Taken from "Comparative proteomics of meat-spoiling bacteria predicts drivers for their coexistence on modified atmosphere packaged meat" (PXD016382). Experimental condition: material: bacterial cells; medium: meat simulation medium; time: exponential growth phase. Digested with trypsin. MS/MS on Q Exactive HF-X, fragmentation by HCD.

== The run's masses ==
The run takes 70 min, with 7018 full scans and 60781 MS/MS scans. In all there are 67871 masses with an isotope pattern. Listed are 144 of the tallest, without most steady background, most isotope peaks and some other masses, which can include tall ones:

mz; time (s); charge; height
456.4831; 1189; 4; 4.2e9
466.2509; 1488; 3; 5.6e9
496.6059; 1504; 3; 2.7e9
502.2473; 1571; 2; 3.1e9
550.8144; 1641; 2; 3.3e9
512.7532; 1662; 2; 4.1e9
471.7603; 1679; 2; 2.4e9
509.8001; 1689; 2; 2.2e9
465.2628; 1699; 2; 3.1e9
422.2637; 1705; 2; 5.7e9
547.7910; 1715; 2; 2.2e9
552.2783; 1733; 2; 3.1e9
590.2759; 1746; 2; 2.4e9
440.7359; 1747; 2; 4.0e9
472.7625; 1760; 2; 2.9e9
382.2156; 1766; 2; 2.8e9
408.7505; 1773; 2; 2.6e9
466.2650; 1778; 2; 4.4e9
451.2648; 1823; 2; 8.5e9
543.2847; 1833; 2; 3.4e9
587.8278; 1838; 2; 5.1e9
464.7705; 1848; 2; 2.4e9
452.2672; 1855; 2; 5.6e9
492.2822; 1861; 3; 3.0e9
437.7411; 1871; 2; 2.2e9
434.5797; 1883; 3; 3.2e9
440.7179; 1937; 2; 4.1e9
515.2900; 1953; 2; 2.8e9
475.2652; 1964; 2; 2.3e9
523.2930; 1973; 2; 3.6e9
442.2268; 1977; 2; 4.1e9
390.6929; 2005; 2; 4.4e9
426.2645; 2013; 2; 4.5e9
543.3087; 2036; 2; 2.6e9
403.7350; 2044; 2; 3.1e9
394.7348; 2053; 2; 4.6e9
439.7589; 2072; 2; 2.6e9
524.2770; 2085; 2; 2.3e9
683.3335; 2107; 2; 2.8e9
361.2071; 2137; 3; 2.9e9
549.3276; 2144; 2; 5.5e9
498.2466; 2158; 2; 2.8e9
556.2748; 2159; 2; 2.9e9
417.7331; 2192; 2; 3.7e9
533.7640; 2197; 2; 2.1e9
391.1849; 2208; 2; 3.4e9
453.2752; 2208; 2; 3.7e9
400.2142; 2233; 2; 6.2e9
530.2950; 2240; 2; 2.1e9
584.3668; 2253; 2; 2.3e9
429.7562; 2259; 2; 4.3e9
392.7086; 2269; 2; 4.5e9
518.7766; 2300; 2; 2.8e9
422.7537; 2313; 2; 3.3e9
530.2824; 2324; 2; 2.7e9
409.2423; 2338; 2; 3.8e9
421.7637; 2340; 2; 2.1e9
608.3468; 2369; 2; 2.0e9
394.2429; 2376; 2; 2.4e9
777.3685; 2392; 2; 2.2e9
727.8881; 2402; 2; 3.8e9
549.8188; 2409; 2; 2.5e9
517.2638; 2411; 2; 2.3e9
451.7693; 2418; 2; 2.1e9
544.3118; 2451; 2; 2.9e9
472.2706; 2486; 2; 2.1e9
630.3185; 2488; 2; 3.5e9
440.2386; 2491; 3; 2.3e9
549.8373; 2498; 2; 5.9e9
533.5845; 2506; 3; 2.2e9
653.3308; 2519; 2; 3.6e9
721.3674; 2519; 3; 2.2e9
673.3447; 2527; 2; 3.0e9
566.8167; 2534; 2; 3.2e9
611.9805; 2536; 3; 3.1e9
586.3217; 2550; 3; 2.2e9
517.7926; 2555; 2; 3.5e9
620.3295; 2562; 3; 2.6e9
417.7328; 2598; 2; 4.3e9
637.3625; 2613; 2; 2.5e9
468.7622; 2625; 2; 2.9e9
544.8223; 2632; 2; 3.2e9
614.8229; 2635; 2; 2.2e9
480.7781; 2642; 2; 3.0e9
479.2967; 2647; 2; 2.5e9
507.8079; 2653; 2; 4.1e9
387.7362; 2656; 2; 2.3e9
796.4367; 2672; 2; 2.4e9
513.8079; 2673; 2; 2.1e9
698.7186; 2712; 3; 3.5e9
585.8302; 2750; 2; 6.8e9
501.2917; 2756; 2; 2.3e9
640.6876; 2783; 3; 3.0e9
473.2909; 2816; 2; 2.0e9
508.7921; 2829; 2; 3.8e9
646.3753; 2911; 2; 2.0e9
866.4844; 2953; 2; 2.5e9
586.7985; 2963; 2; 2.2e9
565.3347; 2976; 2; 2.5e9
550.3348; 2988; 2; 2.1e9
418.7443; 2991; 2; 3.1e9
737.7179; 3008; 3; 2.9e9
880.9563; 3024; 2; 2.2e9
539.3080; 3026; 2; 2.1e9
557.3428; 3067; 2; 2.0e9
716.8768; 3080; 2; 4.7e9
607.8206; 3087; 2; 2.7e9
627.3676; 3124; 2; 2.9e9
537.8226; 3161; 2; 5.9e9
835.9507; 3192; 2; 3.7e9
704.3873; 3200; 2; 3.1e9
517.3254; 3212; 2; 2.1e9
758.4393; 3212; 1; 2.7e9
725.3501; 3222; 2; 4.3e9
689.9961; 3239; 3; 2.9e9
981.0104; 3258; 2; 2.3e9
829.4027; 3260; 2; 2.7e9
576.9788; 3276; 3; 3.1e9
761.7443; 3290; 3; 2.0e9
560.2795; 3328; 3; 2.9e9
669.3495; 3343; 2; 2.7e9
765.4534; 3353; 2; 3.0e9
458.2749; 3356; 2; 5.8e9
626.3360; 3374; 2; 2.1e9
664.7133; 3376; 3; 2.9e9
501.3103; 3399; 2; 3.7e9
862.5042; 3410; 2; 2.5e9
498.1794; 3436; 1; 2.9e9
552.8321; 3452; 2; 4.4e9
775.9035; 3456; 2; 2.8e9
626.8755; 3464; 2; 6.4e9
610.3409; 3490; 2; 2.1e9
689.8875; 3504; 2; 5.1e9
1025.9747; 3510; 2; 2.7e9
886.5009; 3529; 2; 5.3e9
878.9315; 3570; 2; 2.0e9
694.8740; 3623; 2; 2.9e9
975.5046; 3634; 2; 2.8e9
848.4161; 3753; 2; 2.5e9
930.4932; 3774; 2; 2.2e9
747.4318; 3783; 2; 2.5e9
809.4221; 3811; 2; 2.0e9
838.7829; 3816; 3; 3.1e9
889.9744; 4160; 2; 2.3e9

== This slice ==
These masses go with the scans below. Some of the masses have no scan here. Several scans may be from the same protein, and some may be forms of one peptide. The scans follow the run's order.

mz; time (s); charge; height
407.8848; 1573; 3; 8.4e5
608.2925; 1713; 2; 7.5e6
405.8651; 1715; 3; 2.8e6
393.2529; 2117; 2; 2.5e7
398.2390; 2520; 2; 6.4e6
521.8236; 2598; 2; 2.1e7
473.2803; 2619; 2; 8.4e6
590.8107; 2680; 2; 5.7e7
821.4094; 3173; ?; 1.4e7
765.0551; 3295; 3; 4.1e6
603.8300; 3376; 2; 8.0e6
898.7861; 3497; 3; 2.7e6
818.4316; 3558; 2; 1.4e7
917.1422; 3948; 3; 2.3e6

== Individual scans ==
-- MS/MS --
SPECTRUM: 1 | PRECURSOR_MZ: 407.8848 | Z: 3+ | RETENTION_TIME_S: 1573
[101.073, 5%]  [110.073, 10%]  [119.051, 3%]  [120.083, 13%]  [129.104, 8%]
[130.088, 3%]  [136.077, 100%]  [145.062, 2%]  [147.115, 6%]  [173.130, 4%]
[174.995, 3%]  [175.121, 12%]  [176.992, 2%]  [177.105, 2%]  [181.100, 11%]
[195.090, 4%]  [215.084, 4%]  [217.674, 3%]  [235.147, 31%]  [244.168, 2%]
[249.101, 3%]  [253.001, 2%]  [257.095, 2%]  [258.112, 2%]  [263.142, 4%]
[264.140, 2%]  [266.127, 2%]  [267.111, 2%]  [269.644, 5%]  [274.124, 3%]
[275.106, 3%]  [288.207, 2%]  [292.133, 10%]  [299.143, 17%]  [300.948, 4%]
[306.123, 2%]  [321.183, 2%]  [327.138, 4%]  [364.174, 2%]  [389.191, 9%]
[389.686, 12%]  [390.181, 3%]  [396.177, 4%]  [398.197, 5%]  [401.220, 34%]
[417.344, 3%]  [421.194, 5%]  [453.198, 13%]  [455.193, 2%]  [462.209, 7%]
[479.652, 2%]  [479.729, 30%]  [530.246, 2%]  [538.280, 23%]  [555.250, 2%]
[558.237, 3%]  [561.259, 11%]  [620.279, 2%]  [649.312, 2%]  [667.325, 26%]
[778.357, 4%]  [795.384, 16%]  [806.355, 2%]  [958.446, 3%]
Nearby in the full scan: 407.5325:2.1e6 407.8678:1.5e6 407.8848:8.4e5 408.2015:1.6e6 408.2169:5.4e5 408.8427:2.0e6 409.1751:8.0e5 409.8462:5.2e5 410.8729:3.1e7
Top hit: no peptide assigned

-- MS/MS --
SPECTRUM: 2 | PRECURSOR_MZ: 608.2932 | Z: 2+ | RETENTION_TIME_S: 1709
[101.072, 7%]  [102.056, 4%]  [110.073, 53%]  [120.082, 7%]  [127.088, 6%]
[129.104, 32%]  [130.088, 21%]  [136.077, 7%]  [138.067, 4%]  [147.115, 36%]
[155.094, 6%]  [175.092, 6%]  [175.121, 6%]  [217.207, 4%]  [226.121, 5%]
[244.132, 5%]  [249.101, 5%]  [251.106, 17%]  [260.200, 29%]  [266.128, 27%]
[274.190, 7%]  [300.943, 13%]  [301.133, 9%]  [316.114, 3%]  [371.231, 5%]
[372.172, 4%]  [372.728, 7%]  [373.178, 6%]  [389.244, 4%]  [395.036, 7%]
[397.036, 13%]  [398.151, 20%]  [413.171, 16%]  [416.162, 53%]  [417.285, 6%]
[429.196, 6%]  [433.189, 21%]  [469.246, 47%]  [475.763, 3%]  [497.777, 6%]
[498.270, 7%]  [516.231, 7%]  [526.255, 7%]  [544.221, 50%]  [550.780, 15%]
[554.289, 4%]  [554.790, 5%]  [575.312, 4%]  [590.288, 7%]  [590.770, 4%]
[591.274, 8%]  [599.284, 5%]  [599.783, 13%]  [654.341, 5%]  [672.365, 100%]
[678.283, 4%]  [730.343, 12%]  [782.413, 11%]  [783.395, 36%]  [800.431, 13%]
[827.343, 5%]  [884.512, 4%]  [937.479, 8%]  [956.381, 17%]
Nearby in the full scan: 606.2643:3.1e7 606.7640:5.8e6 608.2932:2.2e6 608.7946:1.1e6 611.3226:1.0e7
Top hit: DYHQPGEEIK
Match confidence: secure, 99%
Source protein: Sn-glycerol-3-phosphate ABC transporter ATP-binding protein UgpC (ugpC, A0A9Q3XTL7)
Peak annotations: y6 at 672.365; b3 at 416.162; imm. H at 110.073; b4 at 544.221; y8²⁺ at 469.246; y1 at 147.115; y7-NH3 at 783.395; y1-H2O at 129.104; y2 at 260.200; internal HQ at 266.128; y1-NH3 at 130.088; b3-H2O at 398.151; a2 at 251.106; b8 at 956.381; internal PGEE at 413.171; y9²⁺ at 550.780; prec-NH3²⁺ at 599.783; y7 at 800.431; y7-H2O at 782.413; internal YH at 301.133; y8 at 937.479; internal PGEEI at 526.255; imm. Q at 101.072; imm. Y at 136.077; internal YHQ at 429.196; prec-H2O²⁺ at 599.284; y3-H2O at 371.231; internal QP at 226.121; b7 at 827.343; y3 at 389.244; y5 at 575.312; imm. E at 102.056

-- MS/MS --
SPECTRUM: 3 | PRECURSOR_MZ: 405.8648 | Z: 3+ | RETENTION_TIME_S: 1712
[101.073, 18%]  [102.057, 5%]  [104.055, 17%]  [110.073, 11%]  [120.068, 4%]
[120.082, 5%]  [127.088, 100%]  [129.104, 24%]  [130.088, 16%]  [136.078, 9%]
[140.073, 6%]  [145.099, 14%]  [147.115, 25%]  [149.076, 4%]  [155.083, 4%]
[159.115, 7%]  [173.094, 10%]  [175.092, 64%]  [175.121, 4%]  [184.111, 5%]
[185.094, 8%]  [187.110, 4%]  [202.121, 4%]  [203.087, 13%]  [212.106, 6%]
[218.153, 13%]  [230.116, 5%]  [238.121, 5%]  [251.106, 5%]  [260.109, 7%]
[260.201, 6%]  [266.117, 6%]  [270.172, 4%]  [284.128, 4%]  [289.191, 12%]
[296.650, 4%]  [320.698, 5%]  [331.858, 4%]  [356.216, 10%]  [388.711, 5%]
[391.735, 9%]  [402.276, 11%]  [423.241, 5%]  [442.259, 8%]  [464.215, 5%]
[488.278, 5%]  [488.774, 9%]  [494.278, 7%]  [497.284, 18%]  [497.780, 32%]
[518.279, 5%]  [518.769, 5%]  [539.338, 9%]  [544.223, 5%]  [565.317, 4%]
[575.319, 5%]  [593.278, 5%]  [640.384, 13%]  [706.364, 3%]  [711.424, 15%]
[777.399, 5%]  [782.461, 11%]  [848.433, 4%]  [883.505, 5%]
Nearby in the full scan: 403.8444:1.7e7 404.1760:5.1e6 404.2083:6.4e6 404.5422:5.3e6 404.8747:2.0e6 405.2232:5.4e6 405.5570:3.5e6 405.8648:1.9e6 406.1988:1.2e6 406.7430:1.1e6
Same neutral mass as scan 2, in a different charge state and at about the same time. Recurring here: that scan's b4, y1 and y2.
Top hit: DYHQPGEEIK
Match confidence: probable, 90%
Source protein: Sn-glycerol-3-phosphate ABC transporter ATP-binding protein UgpC (ugpC, A0A9Q3XTL7)
Peak annotations: y1 at 147.115; y1-H2O at 129.104; y1-NH3 at 130.088; imm. H at 110.073; imm. Y at 136.078; y2 at 260.201; a2 at 251.106; y4 at 518.279; b4 at 544.223; imm. E at 102.057

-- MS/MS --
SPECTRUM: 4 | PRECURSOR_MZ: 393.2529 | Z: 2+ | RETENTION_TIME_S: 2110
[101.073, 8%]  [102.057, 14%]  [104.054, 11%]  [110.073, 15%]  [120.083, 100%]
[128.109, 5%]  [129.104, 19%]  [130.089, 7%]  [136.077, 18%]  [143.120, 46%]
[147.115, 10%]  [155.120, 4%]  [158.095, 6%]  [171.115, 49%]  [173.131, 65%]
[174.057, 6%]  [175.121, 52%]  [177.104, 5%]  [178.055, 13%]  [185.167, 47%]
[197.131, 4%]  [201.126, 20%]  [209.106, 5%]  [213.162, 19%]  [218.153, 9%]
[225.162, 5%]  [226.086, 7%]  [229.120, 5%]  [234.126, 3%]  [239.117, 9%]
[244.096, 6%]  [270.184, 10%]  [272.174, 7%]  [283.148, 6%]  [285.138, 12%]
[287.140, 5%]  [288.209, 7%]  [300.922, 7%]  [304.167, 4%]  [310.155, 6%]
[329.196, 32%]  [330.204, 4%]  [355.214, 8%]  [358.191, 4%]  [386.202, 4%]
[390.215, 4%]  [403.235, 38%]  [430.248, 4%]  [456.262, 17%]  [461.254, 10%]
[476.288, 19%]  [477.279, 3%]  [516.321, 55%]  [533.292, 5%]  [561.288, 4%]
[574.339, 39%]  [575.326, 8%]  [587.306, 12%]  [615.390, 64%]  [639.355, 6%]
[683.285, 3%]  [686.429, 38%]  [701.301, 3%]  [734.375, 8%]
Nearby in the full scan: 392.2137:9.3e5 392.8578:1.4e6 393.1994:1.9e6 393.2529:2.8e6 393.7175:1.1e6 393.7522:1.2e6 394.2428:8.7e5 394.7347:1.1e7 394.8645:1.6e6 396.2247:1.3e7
Top hit: VAVIVER
Match confidence: secure, 99%
Source protein: Holo-[acyl-carrier-protein] synthase (acpS, A0AB35FX51)
Peak annotations: y5 at 615.390; y4 at 516.321; y1 at 175.121; b2 at 171.115; a2 at 143.120; y6 at 686.429; y3 at 403.235; imm. E at 102.057; b3 at 270.184; y1-NH3 at 158.095; y2-NH3 at 287.140; y2 at 304.167

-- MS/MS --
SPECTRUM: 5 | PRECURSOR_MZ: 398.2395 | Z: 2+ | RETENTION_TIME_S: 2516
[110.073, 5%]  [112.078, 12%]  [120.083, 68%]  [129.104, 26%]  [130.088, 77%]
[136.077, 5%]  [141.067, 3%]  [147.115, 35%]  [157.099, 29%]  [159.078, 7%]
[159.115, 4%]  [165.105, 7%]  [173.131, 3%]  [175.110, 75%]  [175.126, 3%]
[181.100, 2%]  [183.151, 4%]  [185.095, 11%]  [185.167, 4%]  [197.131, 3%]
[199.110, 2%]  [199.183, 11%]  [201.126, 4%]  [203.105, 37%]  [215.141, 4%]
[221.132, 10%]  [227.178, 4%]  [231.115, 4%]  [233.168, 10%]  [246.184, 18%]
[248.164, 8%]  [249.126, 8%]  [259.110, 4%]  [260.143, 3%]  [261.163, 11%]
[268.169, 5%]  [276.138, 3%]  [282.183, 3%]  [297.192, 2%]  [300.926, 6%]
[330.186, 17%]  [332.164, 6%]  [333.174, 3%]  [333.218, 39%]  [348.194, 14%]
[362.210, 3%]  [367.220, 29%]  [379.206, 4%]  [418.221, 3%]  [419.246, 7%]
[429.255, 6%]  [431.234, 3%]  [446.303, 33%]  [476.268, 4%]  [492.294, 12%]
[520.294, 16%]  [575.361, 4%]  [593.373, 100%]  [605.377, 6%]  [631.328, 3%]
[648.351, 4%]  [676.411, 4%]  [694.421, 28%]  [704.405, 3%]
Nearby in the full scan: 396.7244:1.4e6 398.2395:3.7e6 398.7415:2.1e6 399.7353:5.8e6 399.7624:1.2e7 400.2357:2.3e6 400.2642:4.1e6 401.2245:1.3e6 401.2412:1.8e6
Top hit: TTFLSVK
Match confidence: secure, 99%
Source protein: DNA repair exonuclease (KIJ07_04445, A0ABS7V2R5)
Peak annotations: y5 at 593.373; y1-NH3 at 130.088; a2 at 175.110; imm. F at 120.083; y3 at 333.218; b2 at 203.105; y1 at 147.115; y4 at 446.303; y6 at 694.421; y1-H2O at 129.104; y2 at 246.184; internal FLS-H2O at 330.186; internal FLS at 348.194; b2-H2O at 185.095; internal FL at 261.163; internal TF-CO at 221.132; internal FL-CO at 233.168; internal TF at 249.126; b3-H2O at 332.164; y6-H2O at 676.411; internal LS at 201.126; y5-H2O at 575.361; internal TF-H2O at 231.115; y4-NH3²⁺ at 215.141; internal LS-CO at 173.131; internal TFL at 362.210; y5²⁺ at 297.192

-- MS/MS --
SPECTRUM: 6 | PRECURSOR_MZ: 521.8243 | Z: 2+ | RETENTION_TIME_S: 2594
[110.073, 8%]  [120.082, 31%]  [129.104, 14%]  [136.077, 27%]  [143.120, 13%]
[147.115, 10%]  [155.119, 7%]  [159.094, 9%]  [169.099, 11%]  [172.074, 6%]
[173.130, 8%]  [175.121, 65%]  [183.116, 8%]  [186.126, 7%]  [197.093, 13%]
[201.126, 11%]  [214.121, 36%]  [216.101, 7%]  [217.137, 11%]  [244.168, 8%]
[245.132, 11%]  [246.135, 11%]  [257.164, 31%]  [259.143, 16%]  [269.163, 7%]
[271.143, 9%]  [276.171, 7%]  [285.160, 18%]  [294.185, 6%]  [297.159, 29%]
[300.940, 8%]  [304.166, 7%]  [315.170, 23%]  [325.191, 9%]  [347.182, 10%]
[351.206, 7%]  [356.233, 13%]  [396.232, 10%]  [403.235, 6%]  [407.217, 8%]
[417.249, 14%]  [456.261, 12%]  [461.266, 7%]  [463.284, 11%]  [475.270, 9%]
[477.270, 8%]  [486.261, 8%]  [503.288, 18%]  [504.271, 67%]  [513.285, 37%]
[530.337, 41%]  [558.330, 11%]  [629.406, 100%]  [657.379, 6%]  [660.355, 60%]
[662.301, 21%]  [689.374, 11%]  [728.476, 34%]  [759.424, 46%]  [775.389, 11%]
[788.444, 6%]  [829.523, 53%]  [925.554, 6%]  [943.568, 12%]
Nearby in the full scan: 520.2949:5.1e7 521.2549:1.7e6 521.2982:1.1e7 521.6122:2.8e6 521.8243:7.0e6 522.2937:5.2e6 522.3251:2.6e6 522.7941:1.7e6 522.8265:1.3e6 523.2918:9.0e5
Top hit: VNTVVIIER
Match confidence: secure, 99%
Source protein: Holo-[acyl-carrier-protein] synthase (acpS, A0AB35FX51)
Peak annotations: y5 at 629.406; y1 at 175.121; y7 at 829.523; y4 at 530.337; b2 at 214.121; y6 at 728.476; b3-H2O at 297.159; b3 at 315.170; y3 at 417.249; b2-NH3 at 197.093; y8 at 943.568; y8-H2O²⁺ at 463.284; b4-H2O at 396.232; a2 at 186.126; y2 at 304.166; y8-H2O at 925.554
Another precursor seems to contribute: GGGIVFGPSPR (2+, m/z 522.29): b3 at 172.074; b4 at 285.160; y4 at 456.261; y5 at 513.285; y6 at 660.355; y7 at 759.424

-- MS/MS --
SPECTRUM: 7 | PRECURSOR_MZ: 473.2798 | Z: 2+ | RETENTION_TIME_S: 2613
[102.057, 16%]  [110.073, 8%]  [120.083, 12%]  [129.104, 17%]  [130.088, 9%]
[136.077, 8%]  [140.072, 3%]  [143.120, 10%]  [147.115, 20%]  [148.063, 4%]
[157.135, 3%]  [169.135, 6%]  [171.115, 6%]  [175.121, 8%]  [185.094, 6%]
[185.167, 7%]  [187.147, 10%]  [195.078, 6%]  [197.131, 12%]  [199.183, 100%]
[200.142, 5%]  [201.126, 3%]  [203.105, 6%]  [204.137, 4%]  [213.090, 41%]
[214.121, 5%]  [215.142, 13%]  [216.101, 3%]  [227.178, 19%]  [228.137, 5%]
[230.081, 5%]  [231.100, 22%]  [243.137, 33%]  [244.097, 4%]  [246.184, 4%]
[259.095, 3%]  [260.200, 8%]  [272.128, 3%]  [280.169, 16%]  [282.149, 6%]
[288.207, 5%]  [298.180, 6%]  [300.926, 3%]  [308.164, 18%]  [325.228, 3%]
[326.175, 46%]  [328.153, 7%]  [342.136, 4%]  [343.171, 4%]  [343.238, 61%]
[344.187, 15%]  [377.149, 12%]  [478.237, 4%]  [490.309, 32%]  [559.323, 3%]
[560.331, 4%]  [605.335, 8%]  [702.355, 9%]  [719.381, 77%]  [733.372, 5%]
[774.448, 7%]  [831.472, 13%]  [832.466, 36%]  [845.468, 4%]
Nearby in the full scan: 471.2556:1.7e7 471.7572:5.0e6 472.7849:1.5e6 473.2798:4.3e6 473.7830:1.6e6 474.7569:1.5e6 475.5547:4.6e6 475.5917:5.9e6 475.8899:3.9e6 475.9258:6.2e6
Top hit: IINDFPVK
Match confidence: secure, 99%
Source protein: DNA repair exonuclease (KIJ07_04445, A0ABS7V2R5)
Peak annotations: a2 at 199.183; y6 at 719.381; y3 at 343.238; y7 at 832.466; y4 at 490.309; y1 at 147.115; b2 at 227.178; y1-H2O at 129.104; imm. F at 120.083; internal PV at 197.131; internal NDF at 377.149; y6-NH3 at 702.355; y1-NH3 at 130.088; y5 at 605.335; internal PV-CO at 169.135; internal ND at 230.081; internal IN-CO at 200.142; internal IN at 228.137; y2 at 246.184; y3-H2O at 325.228

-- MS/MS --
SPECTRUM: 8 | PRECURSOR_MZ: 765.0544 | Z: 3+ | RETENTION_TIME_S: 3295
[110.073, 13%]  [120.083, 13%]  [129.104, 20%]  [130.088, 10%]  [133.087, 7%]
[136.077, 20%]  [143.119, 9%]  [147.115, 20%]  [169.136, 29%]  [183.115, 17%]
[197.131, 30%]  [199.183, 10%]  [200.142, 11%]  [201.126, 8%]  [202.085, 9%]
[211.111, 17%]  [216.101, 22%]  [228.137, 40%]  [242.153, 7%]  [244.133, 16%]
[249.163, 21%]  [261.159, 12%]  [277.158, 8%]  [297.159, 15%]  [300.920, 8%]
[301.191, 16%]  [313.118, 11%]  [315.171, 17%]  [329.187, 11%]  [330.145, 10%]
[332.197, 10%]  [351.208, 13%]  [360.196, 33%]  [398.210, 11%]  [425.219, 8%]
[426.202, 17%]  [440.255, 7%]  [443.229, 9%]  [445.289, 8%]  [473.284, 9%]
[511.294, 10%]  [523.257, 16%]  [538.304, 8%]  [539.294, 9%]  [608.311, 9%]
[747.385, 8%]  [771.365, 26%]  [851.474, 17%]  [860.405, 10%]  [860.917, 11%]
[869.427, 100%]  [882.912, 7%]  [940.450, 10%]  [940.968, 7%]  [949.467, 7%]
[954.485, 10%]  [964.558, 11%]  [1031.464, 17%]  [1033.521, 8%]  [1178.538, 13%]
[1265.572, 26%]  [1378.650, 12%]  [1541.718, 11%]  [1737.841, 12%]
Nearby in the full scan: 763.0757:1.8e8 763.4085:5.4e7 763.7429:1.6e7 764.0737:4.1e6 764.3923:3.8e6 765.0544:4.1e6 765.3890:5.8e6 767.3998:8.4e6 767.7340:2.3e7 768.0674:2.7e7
Top hit: LNSAGIPVYLSFGNHDFEANK
Match confidence: secure, 99%
Source protein: DNA repair exonuclease (KIJ07_04445, A0ABS7V2R5)
Peak annotations: y15²⁺ at 869.427; b2 at 228.137; internal PVY at 360.196; internal PV at 197.131; internal PV-CO at 169.136; y11 at 1265.572; y13²⁺ at 771.365; internal SAG at 216.101; internal YL-CO at 249.163; y1-H2O at 129.104; imm. Y at 136.077; y1 at 147.115; y9 at 1031.464; internal LS-H2O at 183.115; b2-NH3 at 211.111; b3 at 315.171; b5-NH3 at 426.202; y2-NH3 at 244.133; b3-H2O at 297.159; y10 at 1178.538; imm. F at 120.083; imm. H at 110.073; y2 at 261.159; y15 at 1737.841; y12 at 1378.650; y15-NH3²⁺ at 860.917; internal SAGI at 329.187; a2 at 200.142; y13 at 1541.718; y17²⁺ at 954.485; y3 at 332.197; y7 at 860.405; internal NSAG at 330.145; y1-NH3 at 130.088; internal NS at 202.085; b5 at 443.229; internal IPVY at 473.284; y5 at 608.311; b6-NH3 at 539.294; internal YL at 277.158; y19²⁺ at 1033.521; internal LS at 201.126; b5-H2O at 425.219; b6-H2O at 538.304; internal AGI at 242.153

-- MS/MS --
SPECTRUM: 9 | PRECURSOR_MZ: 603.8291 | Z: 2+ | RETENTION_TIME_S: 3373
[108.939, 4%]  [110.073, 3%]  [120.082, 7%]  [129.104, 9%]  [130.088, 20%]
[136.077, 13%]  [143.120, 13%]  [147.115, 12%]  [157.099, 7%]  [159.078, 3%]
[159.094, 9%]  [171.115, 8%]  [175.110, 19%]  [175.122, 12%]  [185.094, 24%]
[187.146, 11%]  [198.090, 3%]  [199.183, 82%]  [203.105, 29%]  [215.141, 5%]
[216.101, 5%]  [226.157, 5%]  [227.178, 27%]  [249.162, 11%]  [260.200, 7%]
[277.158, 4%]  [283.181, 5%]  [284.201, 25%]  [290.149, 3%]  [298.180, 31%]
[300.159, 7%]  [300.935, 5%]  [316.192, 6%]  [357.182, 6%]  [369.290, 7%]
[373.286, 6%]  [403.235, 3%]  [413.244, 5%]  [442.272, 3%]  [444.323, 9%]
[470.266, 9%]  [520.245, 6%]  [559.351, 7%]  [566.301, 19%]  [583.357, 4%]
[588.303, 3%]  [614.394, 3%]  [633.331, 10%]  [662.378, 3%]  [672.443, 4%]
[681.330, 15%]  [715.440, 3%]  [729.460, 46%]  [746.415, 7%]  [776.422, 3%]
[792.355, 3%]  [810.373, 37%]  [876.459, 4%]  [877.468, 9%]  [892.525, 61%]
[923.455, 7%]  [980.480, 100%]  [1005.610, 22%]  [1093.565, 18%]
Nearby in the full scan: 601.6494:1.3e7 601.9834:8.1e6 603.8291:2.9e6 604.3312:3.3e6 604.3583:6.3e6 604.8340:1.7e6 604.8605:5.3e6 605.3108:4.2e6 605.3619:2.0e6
Top hit: ILGIEDYLDR
Match confidence: secure, 99%
Source protein: Sn-glycerol-3-phosphate ABC transporter ATP-binding protein UgpC (ugpC, A0A9Q3XTL7)
Peak annotations: y8 at 980.480; a2 at 199.183; y6 at 810.373; b2 at 227.178; b3 at 284.201; y4 at 566.301; y9 at 1093.565; y5 at 681.330; internal LG-CO at 143.120; imm. Y at 136.077; y1 at 175.122; internal YL-CO at 249.162; internal LG at 171.115; y7 at 923.455; internal GIE at 300.159; internal LGIE at 413.244; internal YL at 277.158; y2 at 290.149; y6-H2O at 792.355; y3 at 403.235
Another precursor seems to contribute: TTIYGIDALIK (2+, m/z 604.36): y1 at 147.115; b2 at 203.105; y2 at 260.200; b3 at 316.192; y3 at 373.286; y4 at 444.323; y5 at 559.351; y7 at 729.460; y8 at 892.525; y9 at 1005.610

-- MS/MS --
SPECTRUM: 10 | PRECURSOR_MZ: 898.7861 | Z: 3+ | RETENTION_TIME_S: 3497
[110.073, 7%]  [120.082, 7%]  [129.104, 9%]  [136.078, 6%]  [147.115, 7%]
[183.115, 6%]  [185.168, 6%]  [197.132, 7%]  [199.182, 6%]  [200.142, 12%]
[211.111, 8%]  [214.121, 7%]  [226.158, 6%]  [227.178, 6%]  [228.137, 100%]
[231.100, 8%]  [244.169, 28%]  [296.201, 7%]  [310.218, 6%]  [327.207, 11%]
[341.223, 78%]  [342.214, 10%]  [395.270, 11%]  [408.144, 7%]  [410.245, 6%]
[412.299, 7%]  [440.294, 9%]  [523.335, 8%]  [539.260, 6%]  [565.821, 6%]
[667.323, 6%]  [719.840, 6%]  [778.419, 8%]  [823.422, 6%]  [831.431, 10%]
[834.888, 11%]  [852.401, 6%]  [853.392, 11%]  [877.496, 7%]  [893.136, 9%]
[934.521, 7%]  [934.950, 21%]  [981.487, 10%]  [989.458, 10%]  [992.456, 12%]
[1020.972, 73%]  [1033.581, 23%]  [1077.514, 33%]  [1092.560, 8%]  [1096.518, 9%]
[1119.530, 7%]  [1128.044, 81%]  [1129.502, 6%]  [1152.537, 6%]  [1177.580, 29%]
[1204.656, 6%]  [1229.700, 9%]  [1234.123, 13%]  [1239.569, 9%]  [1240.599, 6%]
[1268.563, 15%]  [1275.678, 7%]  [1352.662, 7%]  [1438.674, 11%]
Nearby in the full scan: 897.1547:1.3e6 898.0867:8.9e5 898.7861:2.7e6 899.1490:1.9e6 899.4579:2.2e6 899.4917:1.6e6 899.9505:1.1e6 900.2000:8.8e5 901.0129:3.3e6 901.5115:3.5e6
Top hit: INLVTLGDSLTEGIGDDKGEQGYSGR
Match confidence: probable, 90%
Source protein: Lysophospholipase (KII88_06225, A0AB35G073)
Peak annotations: b2 at 228.137; y22²⁺ at 1128.044; b3 at 341.223; y20²⁺ at 1020.972; y21²⁺ at 1077.514; y23²⁺ at 1177.580; y18²⁺ at 934.950; y12 at 1268.563; y24²⁺ at 1234.123; a2 at 200.142; y19²⁺ at 992.456; internal NLV at 327.207; y16²⁺ at 834.888; y8 at 853.392; y14 at 1438.674; y9 at 981.487; y10 at 1096.518; b4 at 440.294; b2-NH3 at 211.111; internal TE at 231.100; b5-H2O at 523.335; y22-NH3²⁺ at 1119.530; a4 at 412.299; imm. Y at 136.078; y5 at 539.260; y14²⁺ at 719.840; y6 at 667.323

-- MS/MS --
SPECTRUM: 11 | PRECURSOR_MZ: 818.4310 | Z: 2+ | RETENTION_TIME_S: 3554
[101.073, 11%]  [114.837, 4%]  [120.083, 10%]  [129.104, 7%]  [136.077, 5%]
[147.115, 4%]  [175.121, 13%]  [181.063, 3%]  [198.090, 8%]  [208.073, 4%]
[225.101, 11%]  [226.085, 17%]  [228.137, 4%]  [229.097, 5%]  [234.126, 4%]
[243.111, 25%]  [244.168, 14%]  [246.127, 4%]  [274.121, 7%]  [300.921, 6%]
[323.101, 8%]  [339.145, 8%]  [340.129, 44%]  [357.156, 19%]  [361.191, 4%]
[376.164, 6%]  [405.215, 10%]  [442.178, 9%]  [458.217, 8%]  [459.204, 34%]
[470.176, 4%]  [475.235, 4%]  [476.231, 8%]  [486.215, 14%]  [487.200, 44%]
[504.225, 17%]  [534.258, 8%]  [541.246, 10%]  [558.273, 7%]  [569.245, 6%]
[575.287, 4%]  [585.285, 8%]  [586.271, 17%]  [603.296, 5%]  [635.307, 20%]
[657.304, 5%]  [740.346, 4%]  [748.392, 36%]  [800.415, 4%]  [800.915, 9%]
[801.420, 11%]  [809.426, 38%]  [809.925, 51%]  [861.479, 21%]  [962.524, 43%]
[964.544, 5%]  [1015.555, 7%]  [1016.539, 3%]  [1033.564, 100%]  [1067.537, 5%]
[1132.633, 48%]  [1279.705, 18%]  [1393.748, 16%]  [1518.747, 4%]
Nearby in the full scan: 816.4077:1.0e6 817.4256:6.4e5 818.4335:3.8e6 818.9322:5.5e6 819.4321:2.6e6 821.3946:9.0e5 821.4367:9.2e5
Top hit: QNNFVATILTETER
Match confidence: secure, 99%
Source protein: Holo-[acyl-carrier-protein] synthase (acpS, A0AB35FX51)
Peak annotations: y9 at 1033.564; prec-H2O²⁺ iso1 at 809.925; y10 at 1132.633; b3-NH3 at 340.129; b4-NH3 at 487.200; y8 at 962.524; prec-H2O²⁺ at 809.426; y6 at 748.392; b2 at 243.111; y7 at 861.479; y5 at 635.307; b3 at 357.156; y11 at 1279.705; b4 at 504.225; b2-NH3 at 226.085; b5-NH3 at 586.271; y12 at 1393.748; b4-H2O at 486.215; y1 at 175.121; b2-H2O at 225.101; a1 at 101.073; y3 at 405.215; imm. F at 120.083; b3-H2O at 339.145; a4 at 476.231; y4 at 534.258; b5-H2O at 585.285; y9-H2O at 1015.555; internal NNF at 376.164; b5 at 603.296; internal NN at 229.097; b6-NH3 at 657.304; internal NFV at 361.191; internal NNFV at 475.235; y9-NH3 at 1016.539

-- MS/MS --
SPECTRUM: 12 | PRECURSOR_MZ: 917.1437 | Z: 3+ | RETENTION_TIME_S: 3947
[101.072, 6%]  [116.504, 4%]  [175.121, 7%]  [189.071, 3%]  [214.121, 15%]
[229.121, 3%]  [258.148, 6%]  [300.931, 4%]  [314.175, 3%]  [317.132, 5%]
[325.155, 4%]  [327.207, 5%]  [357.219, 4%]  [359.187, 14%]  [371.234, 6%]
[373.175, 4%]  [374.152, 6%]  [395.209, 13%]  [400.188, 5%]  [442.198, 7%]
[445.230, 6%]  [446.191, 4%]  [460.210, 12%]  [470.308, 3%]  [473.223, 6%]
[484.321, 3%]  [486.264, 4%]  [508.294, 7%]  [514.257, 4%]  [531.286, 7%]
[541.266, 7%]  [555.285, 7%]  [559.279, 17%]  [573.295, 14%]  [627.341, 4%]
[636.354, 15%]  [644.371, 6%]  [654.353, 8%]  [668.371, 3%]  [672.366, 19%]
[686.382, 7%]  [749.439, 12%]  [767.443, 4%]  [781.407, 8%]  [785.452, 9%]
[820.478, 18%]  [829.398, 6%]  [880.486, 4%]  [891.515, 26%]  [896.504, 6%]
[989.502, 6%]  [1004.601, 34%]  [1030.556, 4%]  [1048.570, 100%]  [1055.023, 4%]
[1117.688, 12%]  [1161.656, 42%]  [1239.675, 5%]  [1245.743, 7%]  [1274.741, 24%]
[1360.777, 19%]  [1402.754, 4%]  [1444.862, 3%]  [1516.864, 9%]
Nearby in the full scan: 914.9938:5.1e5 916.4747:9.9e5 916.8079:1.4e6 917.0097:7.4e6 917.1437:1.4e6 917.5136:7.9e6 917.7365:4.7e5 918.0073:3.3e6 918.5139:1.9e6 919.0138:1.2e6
Top hit: VNIAELMGADSMLYTEIGTHELIAR as its M+2 isotope
Match confidence: favoured, 80%
Source protein: Sn-glycerol-3-phosphate ABC transporter ATP-binding protein UgpC (ugpC, A0A9Q3XTL7), if the peptide is right
Peak annotations: b2 at 214.121; y1 at 175.121; y8 at 896.504; b3 at 327.207; y11 at 1239.675; y12 at 1402.754

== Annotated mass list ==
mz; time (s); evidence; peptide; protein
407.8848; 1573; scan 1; not assigned; -
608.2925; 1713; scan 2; DYHQPGEEIK; ugpC
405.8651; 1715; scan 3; DYHQPGEEIK; ugpC
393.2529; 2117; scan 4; VAVIVER; acpS
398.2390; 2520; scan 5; TTFLSVK; DNA repair exonuclease (A0ABS7V2R5)
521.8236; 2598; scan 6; VNTVVIIER; acpS
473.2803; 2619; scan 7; IINDFPVK; DNA repair exonuclease (A0ABS7V2R5)
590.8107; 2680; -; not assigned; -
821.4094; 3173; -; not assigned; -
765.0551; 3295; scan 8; LNSAGIPVYLSFGNHDFEANK; DNA repair exonuclease (A0ABS7V2R5)
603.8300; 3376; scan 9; ILGIEDYLDR; ugpC
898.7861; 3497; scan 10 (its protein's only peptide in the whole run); INLVTLGDSLTEGIGDDKGEQGYSGR; Lysophospholipase (A0AB35G073) (rests on one peptide)
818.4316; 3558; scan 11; QNNFVATILTETER; acpS
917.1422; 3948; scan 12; VNIAELMGADSMLYTEIGTHELIAR as its M+2 isotope (uncertain); ugpC, if the peptide is right

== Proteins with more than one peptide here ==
- Scans 2, 3 and 9: 2 peptides of Sn-glycerol-3-phosphate ABC transporter ATP-binding protein UgpC (ugpC, A0A9Q3XTL7). These scans cover residues 122-131 and 338-347 of its 367 residues. Scan 12 may belong here too.
- Scans 4, 6 and 11: 3 peptides of Holo-[acyl-carrier-protein] synthase (acpS, A0AB35FX51). These scans cover residues 15-35 and 109-117 of its 135 residues.
- Scans 5, 7 and 8: 3 peptides of DNA repair exonuclease (KIJ07_04445, A0ABS7V2R5). These scans cover residues 80-100, 146-153 and 275-281 of its 387 residues.